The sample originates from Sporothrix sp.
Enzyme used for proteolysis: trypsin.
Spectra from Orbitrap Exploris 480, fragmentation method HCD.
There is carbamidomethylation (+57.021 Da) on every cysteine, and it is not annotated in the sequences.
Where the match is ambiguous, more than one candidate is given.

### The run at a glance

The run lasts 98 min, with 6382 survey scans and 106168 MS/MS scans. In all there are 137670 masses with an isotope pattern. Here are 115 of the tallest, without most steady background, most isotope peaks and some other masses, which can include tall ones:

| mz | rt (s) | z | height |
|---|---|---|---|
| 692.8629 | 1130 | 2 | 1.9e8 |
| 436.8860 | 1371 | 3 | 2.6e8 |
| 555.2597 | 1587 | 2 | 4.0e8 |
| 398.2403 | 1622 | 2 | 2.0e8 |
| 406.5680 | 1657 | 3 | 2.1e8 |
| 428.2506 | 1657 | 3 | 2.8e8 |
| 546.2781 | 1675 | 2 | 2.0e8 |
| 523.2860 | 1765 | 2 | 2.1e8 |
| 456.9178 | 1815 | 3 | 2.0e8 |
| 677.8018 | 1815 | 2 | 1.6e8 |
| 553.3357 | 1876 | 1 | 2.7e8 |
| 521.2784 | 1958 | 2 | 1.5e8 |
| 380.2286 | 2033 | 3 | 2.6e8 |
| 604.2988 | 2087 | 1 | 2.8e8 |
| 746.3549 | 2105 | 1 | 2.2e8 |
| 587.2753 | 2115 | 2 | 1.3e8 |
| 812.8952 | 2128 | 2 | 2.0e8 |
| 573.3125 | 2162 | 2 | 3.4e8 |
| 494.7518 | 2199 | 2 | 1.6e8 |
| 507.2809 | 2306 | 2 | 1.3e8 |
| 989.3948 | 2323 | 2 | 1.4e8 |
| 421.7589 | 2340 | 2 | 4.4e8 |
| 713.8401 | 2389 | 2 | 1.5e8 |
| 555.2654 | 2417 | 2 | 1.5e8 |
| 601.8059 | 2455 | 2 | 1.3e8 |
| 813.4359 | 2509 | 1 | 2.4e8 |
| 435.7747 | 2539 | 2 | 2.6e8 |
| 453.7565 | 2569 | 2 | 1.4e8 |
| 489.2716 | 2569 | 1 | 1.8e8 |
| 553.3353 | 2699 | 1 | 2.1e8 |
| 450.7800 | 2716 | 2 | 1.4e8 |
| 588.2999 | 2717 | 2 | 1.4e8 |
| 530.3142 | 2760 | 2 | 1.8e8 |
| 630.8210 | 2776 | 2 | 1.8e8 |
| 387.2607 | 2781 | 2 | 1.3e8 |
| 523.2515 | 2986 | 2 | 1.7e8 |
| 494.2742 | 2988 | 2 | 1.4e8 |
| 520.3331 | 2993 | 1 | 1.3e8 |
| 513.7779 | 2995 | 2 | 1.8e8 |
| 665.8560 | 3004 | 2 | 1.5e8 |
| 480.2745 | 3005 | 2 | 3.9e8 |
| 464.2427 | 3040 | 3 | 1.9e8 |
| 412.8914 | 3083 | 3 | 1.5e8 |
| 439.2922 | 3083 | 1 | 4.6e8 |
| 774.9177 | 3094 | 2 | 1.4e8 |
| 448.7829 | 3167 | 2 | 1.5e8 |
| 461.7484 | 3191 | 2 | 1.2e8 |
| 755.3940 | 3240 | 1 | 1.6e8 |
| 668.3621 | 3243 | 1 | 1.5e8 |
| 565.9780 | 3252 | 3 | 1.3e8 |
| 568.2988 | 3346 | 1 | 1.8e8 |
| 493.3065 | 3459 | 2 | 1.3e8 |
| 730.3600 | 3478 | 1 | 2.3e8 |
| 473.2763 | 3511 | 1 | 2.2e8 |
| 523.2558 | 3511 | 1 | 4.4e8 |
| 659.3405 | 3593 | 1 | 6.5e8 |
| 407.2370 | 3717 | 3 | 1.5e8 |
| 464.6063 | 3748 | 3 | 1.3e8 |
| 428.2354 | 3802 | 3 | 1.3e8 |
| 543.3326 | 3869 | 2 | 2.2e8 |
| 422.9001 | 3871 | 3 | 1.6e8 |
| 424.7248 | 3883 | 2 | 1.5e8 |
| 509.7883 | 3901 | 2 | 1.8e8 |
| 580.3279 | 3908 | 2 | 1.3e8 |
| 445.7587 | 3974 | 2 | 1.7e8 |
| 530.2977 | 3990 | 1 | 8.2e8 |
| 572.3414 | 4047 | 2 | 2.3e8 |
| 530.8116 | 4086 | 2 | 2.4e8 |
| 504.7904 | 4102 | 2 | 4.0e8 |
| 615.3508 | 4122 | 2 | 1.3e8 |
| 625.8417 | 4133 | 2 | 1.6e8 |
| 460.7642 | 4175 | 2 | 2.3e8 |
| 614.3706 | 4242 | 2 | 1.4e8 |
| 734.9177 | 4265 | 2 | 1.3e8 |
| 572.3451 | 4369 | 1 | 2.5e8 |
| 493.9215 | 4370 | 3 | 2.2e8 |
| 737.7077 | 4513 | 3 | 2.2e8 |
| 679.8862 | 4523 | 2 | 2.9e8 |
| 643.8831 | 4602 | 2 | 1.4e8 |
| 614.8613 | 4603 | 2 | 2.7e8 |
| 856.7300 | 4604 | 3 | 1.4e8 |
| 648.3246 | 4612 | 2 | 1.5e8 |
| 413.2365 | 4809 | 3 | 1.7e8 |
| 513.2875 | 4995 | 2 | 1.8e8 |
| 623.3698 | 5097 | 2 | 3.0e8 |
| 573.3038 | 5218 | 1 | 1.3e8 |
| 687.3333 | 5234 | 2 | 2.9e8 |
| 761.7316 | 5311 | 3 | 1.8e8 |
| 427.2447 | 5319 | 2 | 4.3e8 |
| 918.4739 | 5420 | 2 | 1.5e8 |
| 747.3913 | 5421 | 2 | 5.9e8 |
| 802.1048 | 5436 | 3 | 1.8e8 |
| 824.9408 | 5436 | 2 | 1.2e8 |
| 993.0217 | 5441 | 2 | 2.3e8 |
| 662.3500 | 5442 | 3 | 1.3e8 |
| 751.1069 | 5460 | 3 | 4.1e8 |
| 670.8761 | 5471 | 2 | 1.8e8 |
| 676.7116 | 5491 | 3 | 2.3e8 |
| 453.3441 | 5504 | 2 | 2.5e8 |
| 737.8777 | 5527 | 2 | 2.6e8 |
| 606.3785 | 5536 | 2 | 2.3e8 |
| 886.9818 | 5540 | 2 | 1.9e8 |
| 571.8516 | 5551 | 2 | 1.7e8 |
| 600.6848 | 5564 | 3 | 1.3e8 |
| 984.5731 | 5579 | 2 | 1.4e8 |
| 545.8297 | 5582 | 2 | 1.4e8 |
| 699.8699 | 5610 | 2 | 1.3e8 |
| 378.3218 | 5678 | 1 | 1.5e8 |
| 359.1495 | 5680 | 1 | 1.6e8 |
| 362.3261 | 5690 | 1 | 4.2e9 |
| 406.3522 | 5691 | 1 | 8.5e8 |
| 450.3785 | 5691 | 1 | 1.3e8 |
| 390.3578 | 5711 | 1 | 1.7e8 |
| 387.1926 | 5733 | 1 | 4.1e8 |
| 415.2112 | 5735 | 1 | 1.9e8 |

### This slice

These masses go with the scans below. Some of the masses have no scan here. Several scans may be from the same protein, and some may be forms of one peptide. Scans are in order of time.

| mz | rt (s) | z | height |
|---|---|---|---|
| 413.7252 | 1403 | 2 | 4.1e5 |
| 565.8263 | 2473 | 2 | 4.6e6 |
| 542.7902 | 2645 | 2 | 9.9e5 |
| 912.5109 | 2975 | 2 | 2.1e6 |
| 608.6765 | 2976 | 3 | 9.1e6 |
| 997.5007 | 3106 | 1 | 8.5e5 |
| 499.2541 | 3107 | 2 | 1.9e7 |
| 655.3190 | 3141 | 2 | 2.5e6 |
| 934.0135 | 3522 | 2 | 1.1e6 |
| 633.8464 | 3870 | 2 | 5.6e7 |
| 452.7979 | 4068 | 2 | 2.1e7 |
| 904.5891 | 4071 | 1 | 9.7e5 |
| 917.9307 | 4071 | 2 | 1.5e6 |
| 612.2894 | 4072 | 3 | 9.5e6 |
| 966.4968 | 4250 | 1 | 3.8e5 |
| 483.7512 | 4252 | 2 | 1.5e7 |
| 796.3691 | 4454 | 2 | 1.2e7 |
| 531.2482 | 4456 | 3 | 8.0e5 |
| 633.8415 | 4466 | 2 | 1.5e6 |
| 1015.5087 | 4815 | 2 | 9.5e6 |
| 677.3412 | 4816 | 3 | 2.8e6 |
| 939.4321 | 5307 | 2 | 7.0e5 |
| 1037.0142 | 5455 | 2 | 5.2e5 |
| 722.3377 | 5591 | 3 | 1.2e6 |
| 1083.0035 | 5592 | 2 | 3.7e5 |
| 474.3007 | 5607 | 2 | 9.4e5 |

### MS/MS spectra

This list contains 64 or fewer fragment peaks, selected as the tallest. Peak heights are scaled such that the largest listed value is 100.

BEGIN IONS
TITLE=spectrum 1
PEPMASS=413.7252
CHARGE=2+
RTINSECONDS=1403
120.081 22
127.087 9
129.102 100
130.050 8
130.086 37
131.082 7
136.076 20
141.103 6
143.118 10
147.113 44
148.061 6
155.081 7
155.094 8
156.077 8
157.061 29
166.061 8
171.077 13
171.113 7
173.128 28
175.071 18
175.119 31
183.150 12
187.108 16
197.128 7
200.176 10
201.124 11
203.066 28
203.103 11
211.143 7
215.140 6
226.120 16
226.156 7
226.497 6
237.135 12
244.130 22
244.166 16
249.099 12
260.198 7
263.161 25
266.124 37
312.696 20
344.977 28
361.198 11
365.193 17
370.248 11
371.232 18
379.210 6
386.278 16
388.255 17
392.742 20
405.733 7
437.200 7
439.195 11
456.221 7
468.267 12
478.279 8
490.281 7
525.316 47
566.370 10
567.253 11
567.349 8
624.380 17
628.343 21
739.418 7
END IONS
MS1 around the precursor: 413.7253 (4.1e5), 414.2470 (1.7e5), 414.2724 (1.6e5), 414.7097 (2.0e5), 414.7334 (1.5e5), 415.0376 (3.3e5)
Peak labels: 129.102 (y1-H2O); 525.316 (y4); 147.113 (y1); 130.086 (y1-NH3); 203.066 (b2); 263.161 (y4++); 312.696 (y5++); 371.232 (y3-NH3); 175.071 (a2); 624.380 (y5); 388.255 (y3); 365.193 (internal VHQ); 567.253 (b5); 439.195 (b4); 370.248 (y3-H2O); 478.279 (internal VHQL); 260.198 (y2); 739.418 (y6); 379.210 (internal HQL)
Best match: SDVHQLK, 99%
From: Protein disulfide-isomerase (PDI1, A0ABP0CY69, Sporothrix eucalyptigena)

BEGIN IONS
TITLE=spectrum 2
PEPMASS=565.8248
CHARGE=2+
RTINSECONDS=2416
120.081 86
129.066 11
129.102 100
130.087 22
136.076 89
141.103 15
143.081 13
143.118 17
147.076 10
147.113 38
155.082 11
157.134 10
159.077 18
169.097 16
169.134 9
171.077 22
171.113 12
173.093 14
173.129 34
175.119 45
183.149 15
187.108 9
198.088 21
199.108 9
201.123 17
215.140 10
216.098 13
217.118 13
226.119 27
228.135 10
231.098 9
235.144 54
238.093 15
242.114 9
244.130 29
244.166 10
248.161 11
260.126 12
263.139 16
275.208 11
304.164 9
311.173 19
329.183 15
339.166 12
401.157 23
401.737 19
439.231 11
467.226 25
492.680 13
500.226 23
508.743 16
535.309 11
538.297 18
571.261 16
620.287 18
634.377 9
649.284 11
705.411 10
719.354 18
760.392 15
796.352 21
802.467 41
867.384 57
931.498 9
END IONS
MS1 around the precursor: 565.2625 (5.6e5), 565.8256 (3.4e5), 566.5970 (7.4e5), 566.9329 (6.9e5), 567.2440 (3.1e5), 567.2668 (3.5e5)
Peak labels: 129.102 (y1-H2O); 802.467 (y8); 147.113 (y1); 130.087 (y1-NH3); 198.088 (b2-H2O); 311.173 (b3-H2O); 401.737 (y8++); 329.183 (b3); 216.098 (b2); 535.309 (y5); 248.161 (y2); 705.411 (y7); 634.377 (y6)
Best match: QSLPAVSTVTK, 99%
From: Protein disulfide-isomerase (PDI1, A0ABP0CY69, Sporothrix eucalyptigena)

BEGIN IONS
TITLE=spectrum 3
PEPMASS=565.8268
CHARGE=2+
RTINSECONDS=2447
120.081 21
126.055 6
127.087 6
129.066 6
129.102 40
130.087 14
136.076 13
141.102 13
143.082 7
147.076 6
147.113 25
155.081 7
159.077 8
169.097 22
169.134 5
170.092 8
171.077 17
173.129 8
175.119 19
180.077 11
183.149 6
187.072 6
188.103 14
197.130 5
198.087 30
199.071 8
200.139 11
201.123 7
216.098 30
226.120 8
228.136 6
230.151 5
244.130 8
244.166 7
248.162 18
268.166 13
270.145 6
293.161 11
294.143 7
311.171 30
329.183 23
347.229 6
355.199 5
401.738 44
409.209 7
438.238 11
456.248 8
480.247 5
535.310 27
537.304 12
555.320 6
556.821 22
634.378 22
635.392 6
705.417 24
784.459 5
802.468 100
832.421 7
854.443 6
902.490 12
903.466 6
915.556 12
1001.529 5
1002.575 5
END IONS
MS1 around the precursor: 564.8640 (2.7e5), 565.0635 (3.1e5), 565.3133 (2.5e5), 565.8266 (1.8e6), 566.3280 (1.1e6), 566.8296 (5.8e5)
Same precursor as scan 2. The peaks in common include scan 2's b3, y1, y2, y5, y6, y7, y8 and y8++.
Peak labels: 802.468 (y8); 401.738 (y8++); 129.102 (y1-H2O); 216.098 (b2); 311.171 (b3-H2O); 198.087 (b2-H2O); 535.310 (y5); 147.113 (y1); 705.417 (y7); 329.183 (b3); 556.821 (precursor-H2O++); 634.378 (y6); 169.097 (internal PA); 248.162 (y2); 130.087 (y1-NH3); 188.103 (a2); 141.102 (internal PA-CO); 268.166 (internal PAV); 915.556 (y9); 199.071 (b2-NH3); 456.248 (internal PAVST); 173.129 (internal SL-CO); 201.123 (internal SL); 409.209 (b4-NH3); 347.229 (y3); 1002.575 (y10); 784.459 (y8-H2O); 230.151 (y2-H2O); 355.199 (internal PAVS); 480.247 (b5-NH3)
Best match: QSLPAVSTVTK, 99%
From: Protein disulfide-isomerase (PDI1, A0ABP0CY69, Sporothrix eucalyptigena)

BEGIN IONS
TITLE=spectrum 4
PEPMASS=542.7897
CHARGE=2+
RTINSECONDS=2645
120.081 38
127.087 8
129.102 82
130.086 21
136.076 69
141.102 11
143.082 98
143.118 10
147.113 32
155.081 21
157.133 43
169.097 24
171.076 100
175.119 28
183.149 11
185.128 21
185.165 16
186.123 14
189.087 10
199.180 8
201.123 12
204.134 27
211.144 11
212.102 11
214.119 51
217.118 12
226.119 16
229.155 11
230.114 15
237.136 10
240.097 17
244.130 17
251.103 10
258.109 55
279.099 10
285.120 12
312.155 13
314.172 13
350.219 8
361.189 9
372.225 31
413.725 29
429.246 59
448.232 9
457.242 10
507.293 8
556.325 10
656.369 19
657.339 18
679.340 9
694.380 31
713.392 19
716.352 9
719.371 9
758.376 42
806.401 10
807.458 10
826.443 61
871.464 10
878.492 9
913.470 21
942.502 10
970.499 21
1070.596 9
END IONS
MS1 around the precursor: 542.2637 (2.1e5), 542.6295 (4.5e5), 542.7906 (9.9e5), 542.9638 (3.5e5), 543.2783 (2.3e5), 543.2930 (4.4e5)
Peak labels: 143.082 (b2); 129.102 (y1-H2O); 136.076 (Y immonium); 214.119 (b3); 758.376 (y6); 147.113 (y1); 694.380 (y6-CH4SO); 130.086 (y1-NH3); 186.123 (a3); 807.458 (y7-CH4SO); 942.502 (y8); 871.464 (y7)
Best match: AAAITSYM[Oxidation]IK, 99%
From: Protein disulfide-isomerase (PDI1, A0ABP0CY69, Sporothrix eucalyptigena)

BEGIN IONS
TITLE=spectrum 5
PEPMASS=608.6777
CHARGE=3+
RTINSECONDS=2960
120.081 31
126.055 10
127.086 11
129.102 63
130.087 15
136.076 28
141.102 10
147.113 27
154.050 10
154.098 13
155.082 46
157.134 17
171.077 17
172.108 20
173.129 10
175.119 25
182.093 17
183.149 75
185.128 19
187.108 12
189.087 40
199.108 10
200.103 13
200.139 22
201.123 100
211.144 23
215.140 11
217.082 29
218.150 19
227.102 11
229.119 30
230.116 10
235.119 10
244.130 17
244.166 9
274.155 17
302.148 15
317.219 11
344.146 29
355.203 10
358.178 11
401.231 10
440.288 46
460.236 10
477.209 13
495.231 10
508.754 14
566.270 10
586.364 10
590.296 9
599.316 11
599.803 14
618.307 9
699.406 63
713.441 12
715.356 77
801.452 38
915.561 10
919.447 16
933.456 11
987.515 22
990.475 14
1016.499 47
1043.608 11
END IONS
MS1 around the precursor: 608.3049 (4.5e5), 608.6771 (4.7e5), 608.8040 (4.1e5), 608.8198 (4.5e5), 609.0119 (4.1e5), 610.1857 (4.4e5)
Peak labels: 201.123 (y2-NH3); 129.102 (y1-H2O); 699.406 (y13++); 189.087 (a2); 217.082 (b2); 147.113 (y1); 200.139 (y2-H2O); 218.150 (y2); 130.087 (y1-NH3); 1043.608 (y10); 317.219 (y3); 586.364 (y11++); 915.561 (y9)
Best match: SEPIPEKQEGVTVIVAK, 99%
From: Protein disulfide-isomerase (PDI1, A0ABP0CY69, Sporothrix eucalyptigena)

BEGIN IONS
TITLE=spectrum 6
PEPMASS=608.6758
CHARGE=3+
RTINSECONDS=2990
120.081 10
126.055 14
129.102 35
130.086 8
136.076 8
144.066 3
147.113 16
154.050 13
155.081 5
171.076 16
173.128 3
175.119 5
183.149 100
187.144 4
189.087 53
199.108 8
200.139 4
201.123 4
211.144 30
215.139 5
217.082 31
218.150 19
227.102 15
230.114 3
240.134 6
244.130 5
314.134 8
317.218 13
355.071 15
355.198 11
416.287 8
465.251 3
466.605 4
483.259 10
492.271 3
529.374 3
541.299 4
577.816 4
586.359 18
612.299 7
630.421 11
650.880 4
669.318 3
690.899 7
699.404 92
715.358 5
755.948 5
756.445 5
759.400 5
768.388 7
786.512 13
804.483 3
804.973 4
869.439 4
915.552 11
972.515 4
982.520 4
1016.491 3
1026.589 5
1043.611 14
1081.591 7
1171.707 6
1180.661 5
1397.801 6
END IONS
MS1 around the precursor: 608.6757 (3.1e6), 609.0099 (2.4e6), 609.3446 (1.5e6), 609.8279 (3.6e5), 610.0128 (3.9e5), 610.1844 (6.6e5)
Same precursor as scan 5. Shared peaks include that scan's b2, y1, y2, y3, y9, y10, y11++ and y13++.
Peak labels: 183.149 (internal PI-CO); 699.404 (y13++); 189.087 (a2); 129.102 (y1-H2O); 217.082 (b2); 211.144 (internal PI); 218.150 (y2); 586.359 (y11++); 147.113 (y1); 227.102 (internal EP); 1043.611 (y10); 317.218 (y3); 786.512 (y8); 355.198 (internal PEK); 915.552 (y9); 630.421 (y6); 483.259 (internal PEKQ); 314.134 (b3); 199.108 (internal EP-CO); 130.086 (y1-NH3); 690.899 (y13-NH3++); 612.299 (internal PEKQE); 1397.801 (y13); 1171.707 (y11); 756.445 (y14++ iso1); 1026.589 (y10-NH3); 755.948 (y14++); 200.139 (y2-H2O); 201.123 (y2-NH3); 650.880 (y12++); 529.374 (y5); 669.318 (internal PEKQEG)
Best match: SEPIPEKQEGVTVIVAK, 98%
From: Protein disulfide-isomerase (PDI1, A0ABP0CY69, Sporothrix eucalyptigena)

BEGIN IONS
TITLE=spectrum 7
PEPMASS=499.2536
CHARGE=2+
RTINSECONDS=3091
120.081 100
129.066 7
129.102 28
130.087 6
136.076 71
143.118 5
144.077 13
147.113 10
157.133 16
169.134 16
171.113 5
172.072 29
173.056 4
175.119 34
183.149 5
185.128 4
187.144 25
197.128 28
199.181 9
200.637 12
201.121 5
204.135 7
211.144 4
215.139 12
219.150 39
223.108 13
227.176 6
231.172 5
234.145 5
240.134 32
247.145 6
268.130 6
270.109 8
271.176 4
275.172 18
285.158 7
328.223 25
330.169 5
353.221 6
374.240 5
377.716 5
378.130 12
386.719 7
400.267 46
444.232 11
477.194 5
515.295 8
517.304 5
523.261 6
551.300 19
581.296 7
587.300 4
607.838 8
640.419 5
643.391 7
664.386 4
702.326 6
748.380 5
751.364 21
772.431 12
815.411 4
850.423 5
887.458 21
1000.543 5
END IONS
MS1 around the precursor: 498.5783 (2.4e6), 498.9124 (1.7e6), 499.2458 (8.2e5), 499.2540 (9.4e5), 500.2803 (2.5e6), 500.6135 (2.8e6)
Peak labels: 120.081 (F immonium); 219.150 (a2); 129.102 (y1-H2O); 751.364 (y7); 275.172 (y3); 378.130 (internal DDF); 147.113 (y1); 204.135 (y2); 247.145 (b2); 130.087 (y1-NH3); 477.194 (b4); 374.240 (y4)
Best match: FVDDFVAGK, 95%
From: Protein disulfide-isomerase (PDI1, A0ABP0CY69, Sporothrix eucalyptigena)

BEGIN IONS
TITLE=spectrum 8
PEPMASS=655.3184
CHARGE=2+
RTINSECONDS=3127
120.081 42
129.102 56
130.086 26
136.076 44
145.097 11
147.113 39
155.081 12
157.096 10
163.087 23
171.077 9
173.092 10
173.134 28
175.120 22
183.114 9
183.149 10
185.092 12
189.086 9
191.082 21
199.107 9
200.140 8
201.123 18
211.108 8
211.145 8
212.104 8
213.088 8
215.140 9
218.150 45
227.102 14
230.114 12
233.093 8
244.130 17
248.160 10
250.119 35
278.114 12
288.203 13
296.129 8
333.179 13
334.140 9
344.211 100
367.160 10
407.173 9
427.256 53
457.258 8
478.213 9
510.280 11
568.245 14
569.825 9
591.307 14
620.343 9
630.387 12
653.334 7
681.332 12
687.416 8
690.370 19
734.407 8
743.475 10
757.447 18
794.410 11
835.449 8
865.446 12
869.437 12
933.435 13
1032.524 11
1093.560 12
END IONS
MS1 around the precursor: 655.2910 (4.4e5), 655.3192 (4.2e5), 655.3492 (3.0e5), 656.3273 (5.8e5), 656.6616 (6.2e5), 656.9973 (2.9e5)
Peak labels: 129.102 (y1-H2O); 136.076 (Y immonium); 147.113 (y1); 250.119 (a2); 130.086 (y1-NH3); 690.370 (y6); 591.307 (y5); 278.114 (b2); 1032.524 (y9); 248.160 (y2); 478.213 (y4)
Best match: NYNDIVLDDTK, 99%
From: Protein disulfide-isomerase (PDI1, A0ABP0CY69, Sporothrix eucalyptigena)

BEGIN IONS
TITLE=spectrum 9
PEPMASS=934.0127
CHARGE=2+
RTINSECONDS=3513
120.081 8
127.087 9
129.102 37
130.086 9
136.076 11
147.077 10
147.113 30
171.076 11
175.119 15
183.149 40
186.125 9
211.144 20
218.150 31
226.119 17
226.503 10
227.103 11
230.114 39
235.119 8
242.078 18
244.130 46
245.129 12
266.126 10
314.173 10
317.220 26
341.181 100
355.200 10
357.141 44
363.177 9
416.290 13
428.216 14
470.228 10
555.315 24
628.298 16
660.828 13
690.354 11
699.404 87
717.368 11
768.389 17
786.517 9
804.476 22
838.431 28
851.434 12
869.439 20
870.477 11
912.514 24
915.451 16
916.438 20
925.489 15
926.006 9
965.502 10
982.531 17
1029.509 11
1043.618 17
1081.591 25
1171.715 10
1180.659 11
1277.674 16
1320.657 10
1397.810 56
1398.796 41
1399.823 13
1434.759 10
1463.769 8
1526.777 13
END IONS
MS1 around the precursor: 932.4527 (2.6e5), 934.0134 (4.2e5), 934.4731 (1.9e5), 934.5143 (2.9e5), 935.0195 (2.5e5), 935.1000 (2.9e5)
Against scan 5, this peptide measures about 43.00 Da heavier. Shared peaks include that scan's y1, y2, y3, y10 and y13++.
Peak labels: 699.404 (y13++); 1397.810 (y13); 357.141 (b3); 129.102 (y1-H2O); 218.150 (y2); 147.113 (y1); 317.220 (y3); 804.476 (y15++); 242.078 (b2-H2O); 1043.618 (y10); 925.489 (precursor-NH3++); 660.828 (b12-H2O++); 470.228 (b4); 1171.715 (y11); 355.200 (internal PEK); 1320.657 (b12-H2O); 786.517 (y8); 130.086 (y1-NH3)
Best match: [Carbamyl]-SEPIPEKQEGVTVIVAK, 90%
From: Protein disulfide-isomerase (PDI1, A0ABP0CY69, Sporothrix eucalyptigena)

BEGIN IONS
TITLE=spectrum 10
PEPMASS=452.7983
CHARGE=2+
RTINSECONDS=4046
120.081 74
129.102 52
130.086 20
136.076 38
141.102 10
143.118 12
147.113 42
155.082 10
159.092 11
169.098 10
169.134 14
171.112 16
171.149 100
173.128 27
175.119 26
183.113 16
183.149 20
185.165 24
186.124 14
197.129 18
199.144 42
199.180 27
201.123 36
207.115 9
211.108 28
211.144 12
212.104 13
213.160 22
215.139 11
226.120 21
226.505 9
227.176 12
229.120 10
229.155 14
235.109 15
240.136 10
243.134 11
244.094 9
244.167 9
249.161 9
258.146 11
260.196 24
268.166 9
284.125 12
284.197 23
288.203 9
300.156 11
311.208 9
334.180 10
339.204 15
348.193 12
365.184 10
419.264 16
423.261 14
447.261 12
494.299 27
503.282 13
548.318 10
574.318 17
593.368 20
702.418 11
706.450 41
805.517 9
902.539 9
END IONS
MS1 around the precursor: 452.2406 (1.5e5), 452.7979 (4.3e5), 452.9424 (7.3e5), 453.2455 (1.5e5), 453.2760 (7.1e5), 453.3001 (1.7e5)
Peak labels: 171.149 (a2); 129.102 (y1-H2O); 147.113 (y1); 199.144 (b2); 706.450 (y6); 136.076 (Y immonium); 494.299 (y4); 260.196 (y2); 284.197 (internal LVA); 593.368 (y5); 130.086 (y1-NH3); 423.261 (y3); 447.261 (internal LVAY); 348.193 (internal AYL); 334.180 (internal VAY); 805.517 (y7)
Best match: VVLVAYLK, 99%
From: Protein disulfide-isomerase (PDI1, A0ABP0CY69, Sporothrix eucalyptigena)

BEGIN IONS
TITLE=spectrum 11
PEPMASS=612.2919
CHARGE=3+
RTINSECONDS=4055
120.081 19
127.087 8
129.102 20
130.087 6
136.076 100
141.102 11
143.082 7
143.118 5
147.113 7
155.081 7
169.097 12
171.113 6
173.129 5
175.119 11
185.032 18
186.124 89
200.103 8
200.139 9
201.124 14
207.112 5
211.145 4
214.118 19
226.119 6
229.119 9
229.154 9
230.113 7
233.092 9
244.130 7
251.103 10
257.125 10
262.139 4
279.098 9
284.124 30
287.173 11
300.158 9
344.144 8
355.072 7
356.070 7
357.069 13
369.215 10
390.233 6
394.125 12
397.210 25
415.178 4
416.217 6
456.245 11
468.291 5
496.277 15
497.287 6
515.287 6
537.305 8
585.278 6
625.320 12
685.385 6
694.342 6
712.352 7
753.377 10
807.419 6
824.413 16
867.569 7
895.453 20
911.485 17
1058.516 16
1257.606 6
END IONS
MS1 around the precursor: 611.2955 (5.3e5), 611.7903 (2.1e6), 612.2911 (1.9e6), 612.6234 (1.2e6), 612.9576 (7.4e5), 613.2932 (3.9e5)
Peak labels: 136.076 (Y immonium); 895.453 (y8); 129.102 (y1-H2O); 120.081 (F immonium); 824.413 (y7); 1058.516 (y9); 394.125 (b3); 753.377 (y6); 251.103 (a2); 279.098 (b2); 300.158 (internal DLA); 537.305 (y4); 344.144 (internal DDL); 230.113 (internal AAS); 244.130 (y2-H2O); 147.113 (y1); 130.087 (y1-NH3); 390.233 (y3); 585.278 (y10-NH3++); 1257.606 (y11); 262.139 (y2)
Best match: YDDLAAQYAASEFKDK, 99%
From: Protein disulfide-isomerase (PDI1, A0ABP0CY69, Sporothrix eucalyptigena)

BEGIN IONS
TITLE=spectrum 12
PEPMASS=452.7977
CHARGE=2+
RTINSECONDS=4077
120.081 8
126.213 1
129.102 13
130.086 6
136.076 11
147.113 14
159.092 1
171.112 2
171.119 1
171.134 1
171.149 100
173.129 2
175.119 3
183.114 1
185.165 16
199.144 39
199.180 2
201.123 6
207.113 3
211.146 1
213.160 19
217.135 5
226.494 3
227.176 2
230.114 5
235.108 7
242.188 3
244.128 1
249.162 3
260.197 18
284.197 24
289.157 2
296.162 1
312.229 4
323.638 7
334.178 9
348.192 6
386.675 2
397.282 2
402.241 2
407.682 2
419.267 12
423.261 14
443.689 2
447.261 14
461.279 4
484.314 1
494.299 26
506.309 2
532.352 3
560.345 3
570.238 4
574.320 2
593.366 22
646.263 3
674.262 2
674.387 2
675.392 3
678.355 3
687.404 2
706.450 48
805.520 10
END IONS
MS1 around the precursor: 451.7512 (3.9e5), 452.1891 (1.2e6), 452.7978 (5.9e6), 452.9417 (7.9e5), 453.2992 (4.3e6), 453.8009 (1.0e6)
The same precursor as scan 10. Recurring here: that scan's b2, y1, y2, y3, y4, y5, y6 and y7.
Peak labels: 171.149 (a2); 706.450 (y6); 199.144 (b2); 494.299 (y4); 284.197 (internal LVA); 593.366 (y5); 213.160 (internal VL); 260.197 (y2); 185.165 (internal VL-CO); 147.113 (y1); 423.261 (y3); 447.261 (internal LVAY); 129.102 (y1-H2O); 136.076 (Y immonium); 805.520 (y7); 334.178 (internal VAY); 235.108 (internal AY); 348.192 (internal AYL); 130.086 (y1-NH3); 312.229 (b3); 207.113 (internal AY-CO); 242.188 (y2-H2O); 171.112 (internal VA)
Best match: VVLVAYLK, 99%
From: Protein disulfide-isomerase (PDI1, A0ABP0CY69, Sporothrix eucalyptigena)

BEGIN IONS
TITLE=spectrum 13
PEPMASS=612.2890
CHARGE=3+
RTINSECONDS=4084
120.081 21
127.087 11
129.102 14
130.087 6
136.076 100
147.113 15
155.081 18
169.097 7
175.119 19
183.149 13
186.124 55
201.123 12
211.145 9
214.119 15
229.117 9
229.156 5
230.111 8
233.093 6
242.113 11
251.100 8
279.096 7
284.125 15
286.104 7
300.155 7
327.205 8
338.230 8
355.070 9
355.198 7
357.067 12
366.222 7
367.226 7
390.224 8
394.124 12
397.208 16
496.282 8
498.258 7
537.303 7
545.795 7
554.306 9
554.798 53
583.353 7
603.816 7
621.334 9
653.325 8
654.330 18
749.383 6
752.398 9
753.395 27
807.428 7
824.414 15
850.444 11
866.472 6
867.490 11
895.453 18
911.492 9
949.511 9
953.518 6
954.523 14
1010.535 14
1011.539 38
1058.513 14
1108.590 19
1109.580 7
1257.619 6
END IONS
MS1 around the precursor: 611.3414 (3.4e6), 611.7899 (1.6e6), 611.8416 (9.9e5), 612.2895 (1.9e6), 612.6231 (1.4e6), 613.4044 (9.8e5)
The same precursor as scan 11 and at about the same time. Shared peaks include that scan's b2, b3, y1, y4, y7, y8, y9 and y11.
Peak labels: 136.076 (Y immonium); 120.081 (F immonium); 895.453 (y8); 824.414 (y7); 147.113 (y1); 129.102 (y1-H2O); 1058.513 (y9); 394.124 (b3); 230.111 (internal AAS); 251.100 (a2); 279.096 (b2); 300.155 (internal DLA); 537.303 (y4); 1257.619 (y11); 130.087 (y1-NH3)
Best match: YDDLAAQYAASEFKDK, 99%
From: Protein disulfide-isomerase (PDI1, A0ABP0CY69, Sporothrix eucalyptigena)

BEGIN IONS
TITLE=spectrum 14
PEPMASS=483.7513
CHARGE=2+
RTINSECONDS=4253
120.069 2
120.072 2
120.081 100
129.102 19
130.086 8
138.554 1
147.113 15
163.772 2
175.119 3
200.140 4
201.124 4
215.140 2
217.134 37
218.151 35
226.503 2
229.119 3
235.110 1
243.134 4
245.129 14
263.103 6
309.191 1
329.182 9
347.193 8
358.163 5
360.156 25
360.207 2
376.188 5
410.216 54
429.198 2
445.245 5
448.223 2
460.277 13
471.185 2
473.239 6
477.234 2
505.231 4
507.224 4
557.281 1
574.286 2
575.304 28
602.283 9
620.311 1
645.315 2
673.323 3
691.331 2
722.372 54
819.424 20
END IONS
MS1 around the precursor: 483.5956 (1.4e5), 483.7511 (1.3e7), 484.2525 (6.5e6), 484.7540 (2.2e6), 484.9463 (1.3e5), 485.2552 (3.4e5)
Peak labels: 120.081 (F immonium); 410.216 (y7++); 722.372 (y6); 217.134 (a2); 218.151 (y2); 575.304 (y5); 360.156 (internal PFD); 819.424 (y7); 129.102 (y1-H2O); 147.113 (y1); 245.129 (b2); 460.277 (y4); 602.283 (internal PFDIE); 329.182 (y3-H2O); 347.193 (y3); 130.086 (y1-NH3); 473.239 (internal PFDI); 263.103 (internal FD); 358.163 (internal DIE); 376.188 (internal FDI); 201.124 (y2-NH3); 507.224 (b4); 505.231 (internal FDIE); 200.140 (y2-H2O); 243.134 (internal IE); 673.323 (internal PFDIEA); 229.119 (internal DI); 215.140 (internal IE-CO); 429.198 (internal DIEA); 620.311 (b5); 235.110 (internal FD-CO)
Best match: FPFDIEAK, 99%
From: a variant or close relative of Protein disulfide-isomerase (PDI1, A0ABP0CY69, Sporothrix eucalyptigena)

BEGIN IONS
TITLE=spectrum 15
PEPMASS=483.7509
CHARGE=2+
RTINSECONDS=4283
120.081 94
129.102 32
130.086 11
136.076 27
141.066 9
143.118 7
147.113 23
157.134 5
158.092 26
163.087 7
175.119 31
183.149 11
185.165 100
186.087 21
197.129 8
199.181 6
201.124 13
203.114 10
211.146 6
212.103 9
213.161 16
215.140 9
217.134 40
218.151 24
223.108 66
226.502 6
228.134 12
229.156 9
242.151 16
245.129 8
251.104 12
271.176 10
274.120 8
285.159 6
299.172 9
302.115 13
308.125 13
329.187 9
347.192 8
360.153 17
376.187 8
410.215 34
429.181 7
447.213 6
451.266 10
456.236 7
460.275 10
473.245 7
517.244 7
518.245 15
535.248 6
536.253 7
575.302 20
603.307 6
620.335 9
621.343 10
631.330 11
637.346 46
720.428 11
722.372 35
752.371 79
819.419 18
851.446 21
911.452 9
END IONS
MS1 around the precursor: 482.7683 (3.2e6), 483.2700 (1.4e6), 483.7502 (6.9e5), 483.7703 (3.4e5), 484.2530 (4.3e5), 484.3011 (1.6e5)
Same precursor as scan 14. Recurring here: that scan's y1, y2, y3, y4, y5, y6, y7 and y7++.
Peak labels: 120.081 (F immonium); 217.134 (a2); 722.372 (y6); 410.215 (y7++); 129.102 (y1-H2O); 218.151 (y2); 147.113 (y1); 575.302 (y5); 819.419 (y7); 360.153 (internal PFD); 201.124 (y2-NH3); 130.086 (y1-NH3); 460.275 (y4); 329.187 (y3-H2O); 245.129 (b2); 347.192 (y3); 376.187 (internal FDI)
Best match: FPFDIEAK, 99%
From: a variant or close relative of Protein disulfide-isomerase (PDI1, A0ABP0CY69, Sporothrix eucalyptigena)

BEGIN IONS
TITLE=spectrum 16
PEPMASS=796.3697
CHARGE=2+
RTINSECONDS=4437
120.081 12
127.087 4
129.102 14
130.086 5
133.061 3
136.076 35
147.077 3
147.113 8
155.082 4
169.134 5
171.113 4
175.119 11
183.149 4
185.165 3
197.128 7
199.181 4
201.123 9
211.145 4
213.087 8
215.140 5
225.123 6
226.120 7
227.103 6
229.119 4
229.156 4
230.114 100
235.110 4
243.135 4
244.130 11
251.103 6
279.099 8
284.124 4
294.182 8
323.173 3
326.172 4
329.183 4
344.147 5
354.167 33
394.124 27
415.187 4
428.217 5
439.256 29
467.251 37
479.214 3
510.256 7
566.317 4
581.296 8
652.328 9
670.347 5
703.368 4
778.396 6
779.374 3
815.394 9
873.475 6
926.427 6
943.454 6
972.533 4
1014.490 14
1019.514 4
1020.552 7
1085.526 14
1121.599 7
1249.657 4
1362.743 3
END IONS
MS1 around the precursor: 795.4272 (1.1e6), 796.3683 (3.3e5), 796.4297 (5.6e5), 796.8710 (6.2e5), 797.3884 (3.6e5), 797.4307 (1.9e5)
Against scan 13, this peptide measures about 243.12 Da lighter. Recurring here: that scan's b2, b3 and y1. Moved by the same mass: scan 13's y4 to 294.182 (y2 here), y7 to 581.296 (y5 here), y8 to 652.328 (y6 here), y9 to 815.394 (y7 here), y11 to 1014.490 (y9 here).
Peak labels: 230.114 (internal AAS); 136.076 (Y immonium); 394.124 (b3); 1014.490 (y9); 129.102 (y1-H2O); 1085.526 (y10); 120.081 (F immonium); 815.394 (y7); 652.328 (y6); 279.099 (b2); 147.113 (y1); 294.182 (y2); 581.296 (y5); 510.256 (y4); 943.454 (y8); 251.103 (a2); 926.427 (y8-NH3); 344.147 (internal DDL); 130.086 (y1-NH3)
Best match: YDDLAAQYAASEFK, 99%
From: Protein disulfide-isomerase (PDI1, A0ABP0CY69, Sporothrix eucalyptigena)

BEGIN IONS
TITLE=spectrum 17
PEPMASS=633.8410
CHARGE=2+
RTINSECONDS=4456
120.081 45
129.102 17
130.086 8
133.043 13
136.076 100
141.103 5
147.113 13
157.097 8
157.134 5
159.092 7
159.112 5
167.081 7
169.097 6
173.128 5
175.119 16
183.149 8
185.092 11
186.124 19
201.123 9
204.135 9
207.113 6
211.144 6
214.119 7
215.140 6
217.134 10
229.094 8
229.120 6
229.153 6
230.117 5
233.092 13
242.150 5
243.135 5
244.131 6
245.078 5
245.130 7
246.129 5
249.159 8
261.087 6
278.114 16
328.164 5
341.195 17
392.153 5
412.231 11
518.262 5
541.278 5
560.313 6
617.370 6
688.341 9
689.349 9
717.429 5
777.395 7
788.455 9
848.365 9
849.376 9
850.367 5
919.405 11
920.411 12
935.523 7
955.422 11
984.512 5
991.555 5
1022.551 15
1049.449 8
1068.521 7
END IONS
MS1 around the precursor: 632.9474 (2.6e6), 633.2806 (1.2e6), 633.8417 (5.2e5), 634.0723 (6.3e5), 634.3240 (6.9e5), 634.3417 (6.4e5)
Peak labels: 120.081 (F immonium); 129.102 (y1-H2O); 1022.551 (y9); 147.113 (y1); 217.134 (a2); 788.455 (y7); 130.086 (y1-NH3); 935.523 (y8); 245.130 (b2); 229.153 (y2-NH3); 560.313 (y10++)
Best match: FPSFAIQETVK, 99%
From: Protein disulfide-isomerase (PDI1, A0ABP0CY69, Sporothrix eucalyptigena)
Probably co-isolated: YNNVEDLEACFEAHGK (3+, m/z 632.61): 204.135 (y2); 278.114 (b2); 341.195 (y3); 412.231 (y4); 541.278 (y5); 688.341 (y6)

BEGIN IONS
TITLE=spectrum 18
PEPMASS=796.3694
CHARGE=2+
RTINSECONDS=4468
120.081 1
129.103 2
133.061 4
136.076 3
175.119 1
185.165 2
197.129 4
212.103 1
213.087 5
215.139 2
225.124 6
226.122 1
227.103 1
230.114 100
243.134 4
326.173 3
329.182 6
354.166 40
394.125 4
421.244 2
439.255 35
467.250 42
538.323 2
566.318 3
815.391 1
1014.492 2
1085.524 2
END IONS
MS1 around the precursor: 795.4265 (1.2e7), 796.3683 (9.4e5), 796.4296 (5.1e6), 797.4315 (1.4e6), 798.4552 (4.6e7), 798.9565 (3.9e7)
Same precursor as scan 16. Shared peaks include that scan's b3, y7, y9 and y10.
Peak labels: 394.125 (b3); 136.076 (Y immonium); 1085.524 (y10); 1014.492 (y9); 129.103 (y1-H2O); 120.081 (F immonium); 815.391 (y7)
Best match: YDDLAAQYAASEFK, 90%
From: Protein disulfide-isomerase (PDI1, A0ABP0CY69, Sporothrix eucalyptigena)

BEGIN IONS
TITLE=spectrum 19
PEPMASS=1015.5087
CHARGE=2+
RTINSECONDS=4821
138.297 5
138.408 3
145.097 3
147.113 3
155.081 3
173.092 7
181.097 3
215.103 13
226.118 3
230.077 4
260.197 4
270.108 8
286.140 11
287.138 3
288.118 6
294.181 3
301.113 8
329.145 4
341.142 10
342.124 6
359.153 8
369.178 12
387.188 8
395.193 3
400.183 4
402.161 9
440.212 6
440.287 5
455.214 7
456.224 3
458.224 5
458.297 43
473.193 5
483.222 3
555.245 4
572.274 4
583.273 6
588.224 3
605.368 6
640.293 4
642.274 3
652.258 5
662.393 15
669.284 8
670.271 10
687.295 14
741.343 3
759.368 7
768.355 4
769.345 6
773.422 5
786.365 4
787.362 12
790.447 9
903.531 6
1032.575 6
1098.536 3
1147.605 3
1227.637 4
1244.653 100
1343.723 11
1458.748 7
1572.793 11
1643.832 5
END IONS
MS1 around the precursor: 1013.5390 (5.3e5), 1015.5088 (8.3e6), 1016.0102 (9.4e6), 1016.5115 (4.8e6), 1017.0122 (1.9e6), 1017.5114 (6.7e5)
Peak labels: 1244.653 (y11); 458.297 (y4); 662.393 (y6); 687.295 (b7); 215.103 (b2); 369.178 (b4-H2O); 1343.723 (y12); 286.140 (b3); 1572.793 (y14); 670.271 (b7-NH3); 790.447 (y7); 402.161 (internal TAND); 387.188 (b4); 669.284 (b7-H2O); 301.113 (internal AND); 270.108 (internal DAT-H2O); 1458.748 (y13); 173.092 (internal AT); 455.214 (internal PDEI); 769.345 (b8-NH3); 440.212 (b5-H2O); 288.118 (internal DAT); 1032.575 (y9); 903.531 (y8); 583.273 (internal PDEIQ); 605.368 (y5); 773.422 (y7-NH3); 1643.832 (y15); 440.287 (y4-H2O); 458.224 (b5); 555.245 (b6-NH3); 260.197 (y2); 329.145 (internal NDV); 768.355 (b8-H2O); 1227.637 (y11-NH3); 572.274 (b6); 640.293 (internal PDEIQG); 400.183 (internal ANDV); 786.365 (b8); 230.077 (internal ND); 1147.605 (y10); 147.113 (y1); 287.138 (internal TAN); 145.097 (internal AT-CO); 155.081 (internal AT-H2O)
Best match: VDATANDVPDEIQGFPTIK, 99%
From: Protein disulfide-isomerase (PDI1, A0ABP0CY69, Sporothrix eucalyptigena)

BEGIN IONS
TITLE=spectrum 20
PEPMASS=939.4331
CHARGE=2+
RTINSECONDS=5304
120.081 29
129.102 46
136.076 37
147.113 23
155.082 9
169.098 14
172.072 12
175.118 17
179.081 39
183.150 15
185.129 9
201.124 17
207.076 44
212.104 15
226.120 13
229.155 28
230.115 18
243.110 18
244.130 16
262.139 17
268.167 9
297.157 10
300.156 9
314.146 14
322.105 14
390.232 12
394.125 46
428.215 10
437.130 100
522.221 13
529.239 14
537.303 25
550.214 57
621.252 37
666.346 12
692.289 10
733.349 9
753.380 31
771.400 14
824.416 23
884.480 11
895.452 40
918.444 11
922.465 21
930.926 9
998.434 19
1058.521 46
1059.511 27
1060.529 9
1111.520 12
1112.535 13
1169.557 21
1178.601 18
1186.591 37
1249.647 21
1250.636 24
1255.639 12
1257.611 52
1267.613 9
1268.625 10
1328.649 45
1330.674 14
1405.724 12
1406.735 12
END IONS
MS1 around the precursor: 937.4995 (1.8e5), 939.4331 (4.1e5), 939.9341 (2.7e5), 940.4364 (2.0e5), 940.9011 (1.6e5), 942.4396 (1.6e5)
Relative to scan 11, the neutral mass is about 43.00 Da heavier. Shared peaks include that scan's y2, y3, y4, y6, y7, y8, y9 and y11. Moved by the same mass: scan 11's b2 to 322.105, b3 to 437.130.
Peak labels: 437.130 (b3); 550.214 (b4); 1257.611 (y11); 1058.521 (y9); 129.102 (y1-H2O); 1328.649 (y12); 207.076 (b1); 895.452 (y8); 179.081 (a1); 621.252 (b5); 136.076 (Y immonium); 753.380 (y6); 120.081 (F immonium); 537.303 (y4); 147.113 (y1); 824.416 (y7); 1169.557 (y10-NH3); 230.115 (internal AAS); 262.139 (y2); 244.130 (y2-H2O); 212.104 (internal AAS-H2O); 322.105 (b2); 522.221 (a4); 390.232 (y3); 666.346 (y5); 692.289 (b6); 300.156 (internal DLA); 930.926 (precursor-NH3++); 185.129 (internal LA)
Best match: [Carbamyl]-YDDLAAQYAASEFKDK, 90%
From: Protein disulfide-isomerase (PDI1, A0ABP0CY69, Sporothrix eucalyptigena)

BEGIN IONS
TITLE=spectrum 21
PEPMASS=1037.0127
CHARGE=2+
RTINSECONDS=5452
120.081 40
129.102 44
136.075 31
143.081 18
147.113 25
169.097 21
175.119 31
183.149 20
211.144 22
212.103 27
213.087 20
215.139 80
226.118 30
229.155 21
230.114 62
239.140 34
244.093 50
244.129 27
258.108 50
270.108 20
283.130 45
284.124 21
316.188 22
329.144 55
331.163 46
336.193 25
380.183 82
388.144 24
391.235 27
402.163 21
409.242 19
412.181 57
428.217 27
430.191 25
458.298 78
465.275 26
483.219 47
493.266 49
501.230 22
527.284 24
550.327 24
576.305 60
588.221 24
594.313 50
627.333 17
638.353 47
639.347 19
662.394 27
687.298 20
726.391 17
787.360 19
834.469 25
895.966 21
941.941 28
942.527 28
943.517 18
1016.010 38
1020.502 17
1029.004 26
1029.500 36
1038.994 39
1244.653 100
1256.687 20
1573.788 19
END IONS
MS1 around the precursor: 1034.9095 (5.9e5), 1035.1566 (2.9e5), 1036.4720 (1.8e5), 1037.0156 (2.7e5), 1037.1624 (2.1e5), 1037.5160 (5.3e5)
Against scan 19, the neutral mass is about 43.01 Da heavier. Recurring here: scan 19's y1, y4 and y11. Shifted by that mass: scan 19's b2 to 258.108, b3 to 329.144, b4 to 430.191, b5 to 501.230.
Peak labels: 1244.653 (y11); 458.298 (y4); 230.114 (a2); 412.181 (b4-H2O); 329.144 (b3); 258.108 (b2); 483.219 (b5-H2O); 129.102 (y1-H2O); 120.081 (F immonium); 226.118 (internal ATA-H2O); 244.129 (internal ATA); 428.217 (internal EIQG); 147.113 (y1); 430.191 (b4); 501.230 (b5); 402.163 (internal TAND); 143.081 (b1)
Best match: [Carbamyl]-VDATANDVPDEIQGFPTIK, 90%
From: Protein disulfide-isomerase (PDI1, A0ABP0CY69, Sporothrix eucalyptigena)

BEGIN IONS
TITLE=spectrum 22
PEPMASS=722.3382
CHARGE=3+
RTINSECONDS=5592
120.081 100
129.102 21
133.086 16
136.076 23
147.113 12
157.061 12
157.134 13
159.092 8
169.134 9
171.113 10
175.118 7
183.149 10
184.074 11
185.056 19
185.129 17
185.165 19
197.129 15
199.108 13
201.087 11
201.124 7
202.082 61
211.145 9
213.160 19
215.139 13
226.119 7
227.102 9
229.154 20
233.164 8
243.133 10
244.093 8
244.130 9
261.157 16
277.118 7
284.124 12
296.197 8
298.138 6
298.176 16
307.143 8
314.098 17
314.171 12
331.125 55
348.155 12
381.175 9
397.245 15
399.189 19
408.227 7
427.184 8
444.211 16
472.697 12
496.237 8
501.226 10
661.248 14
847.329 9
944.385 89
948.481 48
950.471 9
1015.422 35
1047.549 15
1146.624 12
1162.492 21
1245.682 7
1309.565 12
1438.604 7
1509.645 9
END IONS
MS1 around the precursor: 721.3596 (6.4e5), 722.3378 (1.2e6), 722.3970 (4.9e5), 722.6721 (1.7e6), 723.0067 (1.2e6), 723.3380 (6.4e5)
Peak labels: 120.081 (F immonium); 944.385 (y7); 202.082 (b2); 331.125 (b3); 1015.422 (y8); 1162.492 (y9); 129.102 (y1-H2O); 213.160 (internal IV); 185.165 (internal IV-CO); 185.056 (b2-NH3); 314.098 (b3-NH3); 185.129 (internal LA); 444.211 (b4); 661.248 (y5); 215.139 (internal EI-CO); 157.134 (internal LA-CO); 472.697 (y7++); 1309.565 (y10); 147.113 (y1); 348.155 (internal AEF); 314.171 (internal LAE); 201.087 (internal AE); 184.074 (b2-H2O); 501.226 (y4); 243.133 (internal EI); 847.329 (y6); 1509.645 (y12); 159.092 (W immonium); 244.093 (internal NE); 427.184 (b4-NH3); 307.143 (y2); 277.118 (internal EF); 1438.604 (y11)
Best match: SNEIVLAEFFAPWCGHCK, 99%
From: Protein disulfide-isomerase (PDI1, A0ABP0CY69, Sporothrix eucalyptigena)

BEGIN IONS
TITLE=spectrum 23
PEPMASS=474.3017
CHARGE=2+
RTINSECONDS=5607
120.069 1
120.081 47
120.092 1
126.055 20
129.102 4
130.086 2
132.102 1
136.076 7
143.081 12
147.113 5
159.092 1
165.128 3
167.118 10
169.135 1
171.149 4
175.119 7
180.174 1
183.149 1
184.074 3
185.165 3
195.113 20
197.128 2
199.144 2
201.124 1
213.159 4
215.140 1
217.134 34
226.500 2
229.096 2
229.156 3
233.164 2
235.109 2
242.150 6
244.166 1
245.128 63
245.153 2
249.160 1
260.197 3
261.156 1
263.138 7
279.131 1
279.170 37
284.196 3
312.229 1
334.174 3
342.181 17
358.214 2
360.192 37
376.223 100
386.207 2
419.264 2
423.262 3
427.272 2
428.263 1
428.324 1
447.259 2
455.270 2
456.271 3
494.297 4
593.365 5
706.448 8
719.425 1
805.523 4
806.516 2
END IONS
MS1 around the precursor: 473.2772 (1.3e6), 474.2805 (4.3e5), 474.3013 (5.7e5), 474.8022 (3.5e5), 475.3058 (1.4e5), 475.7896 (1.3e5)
Peak labels: 143.081 (b1); 706.448 (y6); 136.076 (Y immonium); 242.150 (b2); 593.365 (y5); 147.113 (y1); 494.297 (y4); 129.102 (y1-H2O); 805.523 (y7); 260.197 (y2); 423.262 (y3); 130.086 (y1-NH3)
Best match: [Carbamyl]-VVLVAYLK, 40%
From: Protein disulfide-isomerase (PDI1, A0ABP0CY69, Sporothrix eucalyptigena), if the peptide is right

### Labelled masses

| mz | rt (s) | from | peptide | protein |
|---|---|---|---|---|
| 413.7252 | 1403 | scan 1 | SDVHQLK | PDI1 |
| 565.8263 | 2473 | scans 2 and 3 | QSLPAVSTVTK | PDI1 |
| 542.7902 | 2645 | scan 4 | AAAITSYM[Oxidation]IK | PDI1 |
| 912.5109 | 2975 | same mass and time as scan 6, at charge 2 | SEPIPEKQEGVTVIVAK | PDI1 |
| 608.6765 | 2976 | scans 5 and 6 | SEPIPEKQEGVTVIVAK | PDI1 |
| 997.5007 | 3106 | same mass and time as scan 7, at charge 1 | FVDDFVAGK | PDI1 |
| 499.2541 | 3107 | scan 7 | FVDDFVAGK | PDI1 |
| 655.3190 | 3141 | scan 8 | NYNDIVLDDTK | PDI1 |
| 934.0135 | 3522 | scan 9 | [Carbamyl]-SEPIPEKQEGVTVIVAK | PDI1 |
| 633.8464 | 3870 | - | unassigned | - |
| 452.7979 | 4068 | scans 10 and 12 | VVLVAYLK | PDI1 |
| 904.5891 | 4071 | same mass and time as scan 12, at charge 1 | VVLVAYLK | PDI1 |
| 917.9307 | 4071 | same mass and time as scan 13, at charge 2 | YDDLAAQYAASEFKDK | PDI1 |
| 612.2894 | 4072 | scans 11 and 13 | YDDLAAQYAASEFKDK | PDI1 |
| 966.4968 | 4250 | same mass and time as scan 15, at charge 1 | FPFDIEAK | a variant or close relative of PDI1 |
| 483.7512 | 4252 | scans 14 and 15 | FPFDIEAK | a variant or close relative of PDI1 |
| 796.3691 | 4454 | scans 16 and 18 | YDDLAAQYAASEFK | PDI1 |
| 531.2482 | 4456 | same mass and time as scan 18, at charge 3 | YDDLAAQYAASEFK | PDI1 |
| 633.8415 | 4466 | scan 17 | FPSFAIQETVK | PDI1 |
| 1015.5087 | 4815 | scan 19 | VDATANDVPDEIQGFPTIK | PDI1 |
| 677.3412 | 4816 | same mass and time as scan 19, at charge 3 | VDATANDVPDEIQGFPTIK | PDI1 |
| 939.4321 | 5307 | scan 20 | [Carbamyl]-YDDLAAQYAASEFKDK | PDI1 |
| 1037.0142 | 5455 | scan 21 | [Carbamyl]-VDATANDVPDEIQGFPTIK | PDI1 |
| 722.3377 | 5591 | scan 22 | SNEIVLAEFFAPWCGHCK | PDI1 |
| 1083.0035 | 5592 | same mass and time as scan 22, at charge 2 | SNEIVLAEFFAPWCGHCK | PDI1 |
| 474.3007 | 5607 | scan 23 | [Carbamyl]-VVLVAYLK (only a guess) | PDI1, if the peptide is right |

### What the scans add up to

- Scans 1, 2, 3, 4, 5, 6, 7, 8, 9, 10, 11, 12, 13, 14, 15, 16, 17, 18, 19, 20, 21 and 22: 13 peptides of Protein disulfide-isomerase (PDI1, A0ABP0CY69, Sporothrix eucalyptigena) or of its close relatives. Scan 23 may belong here too.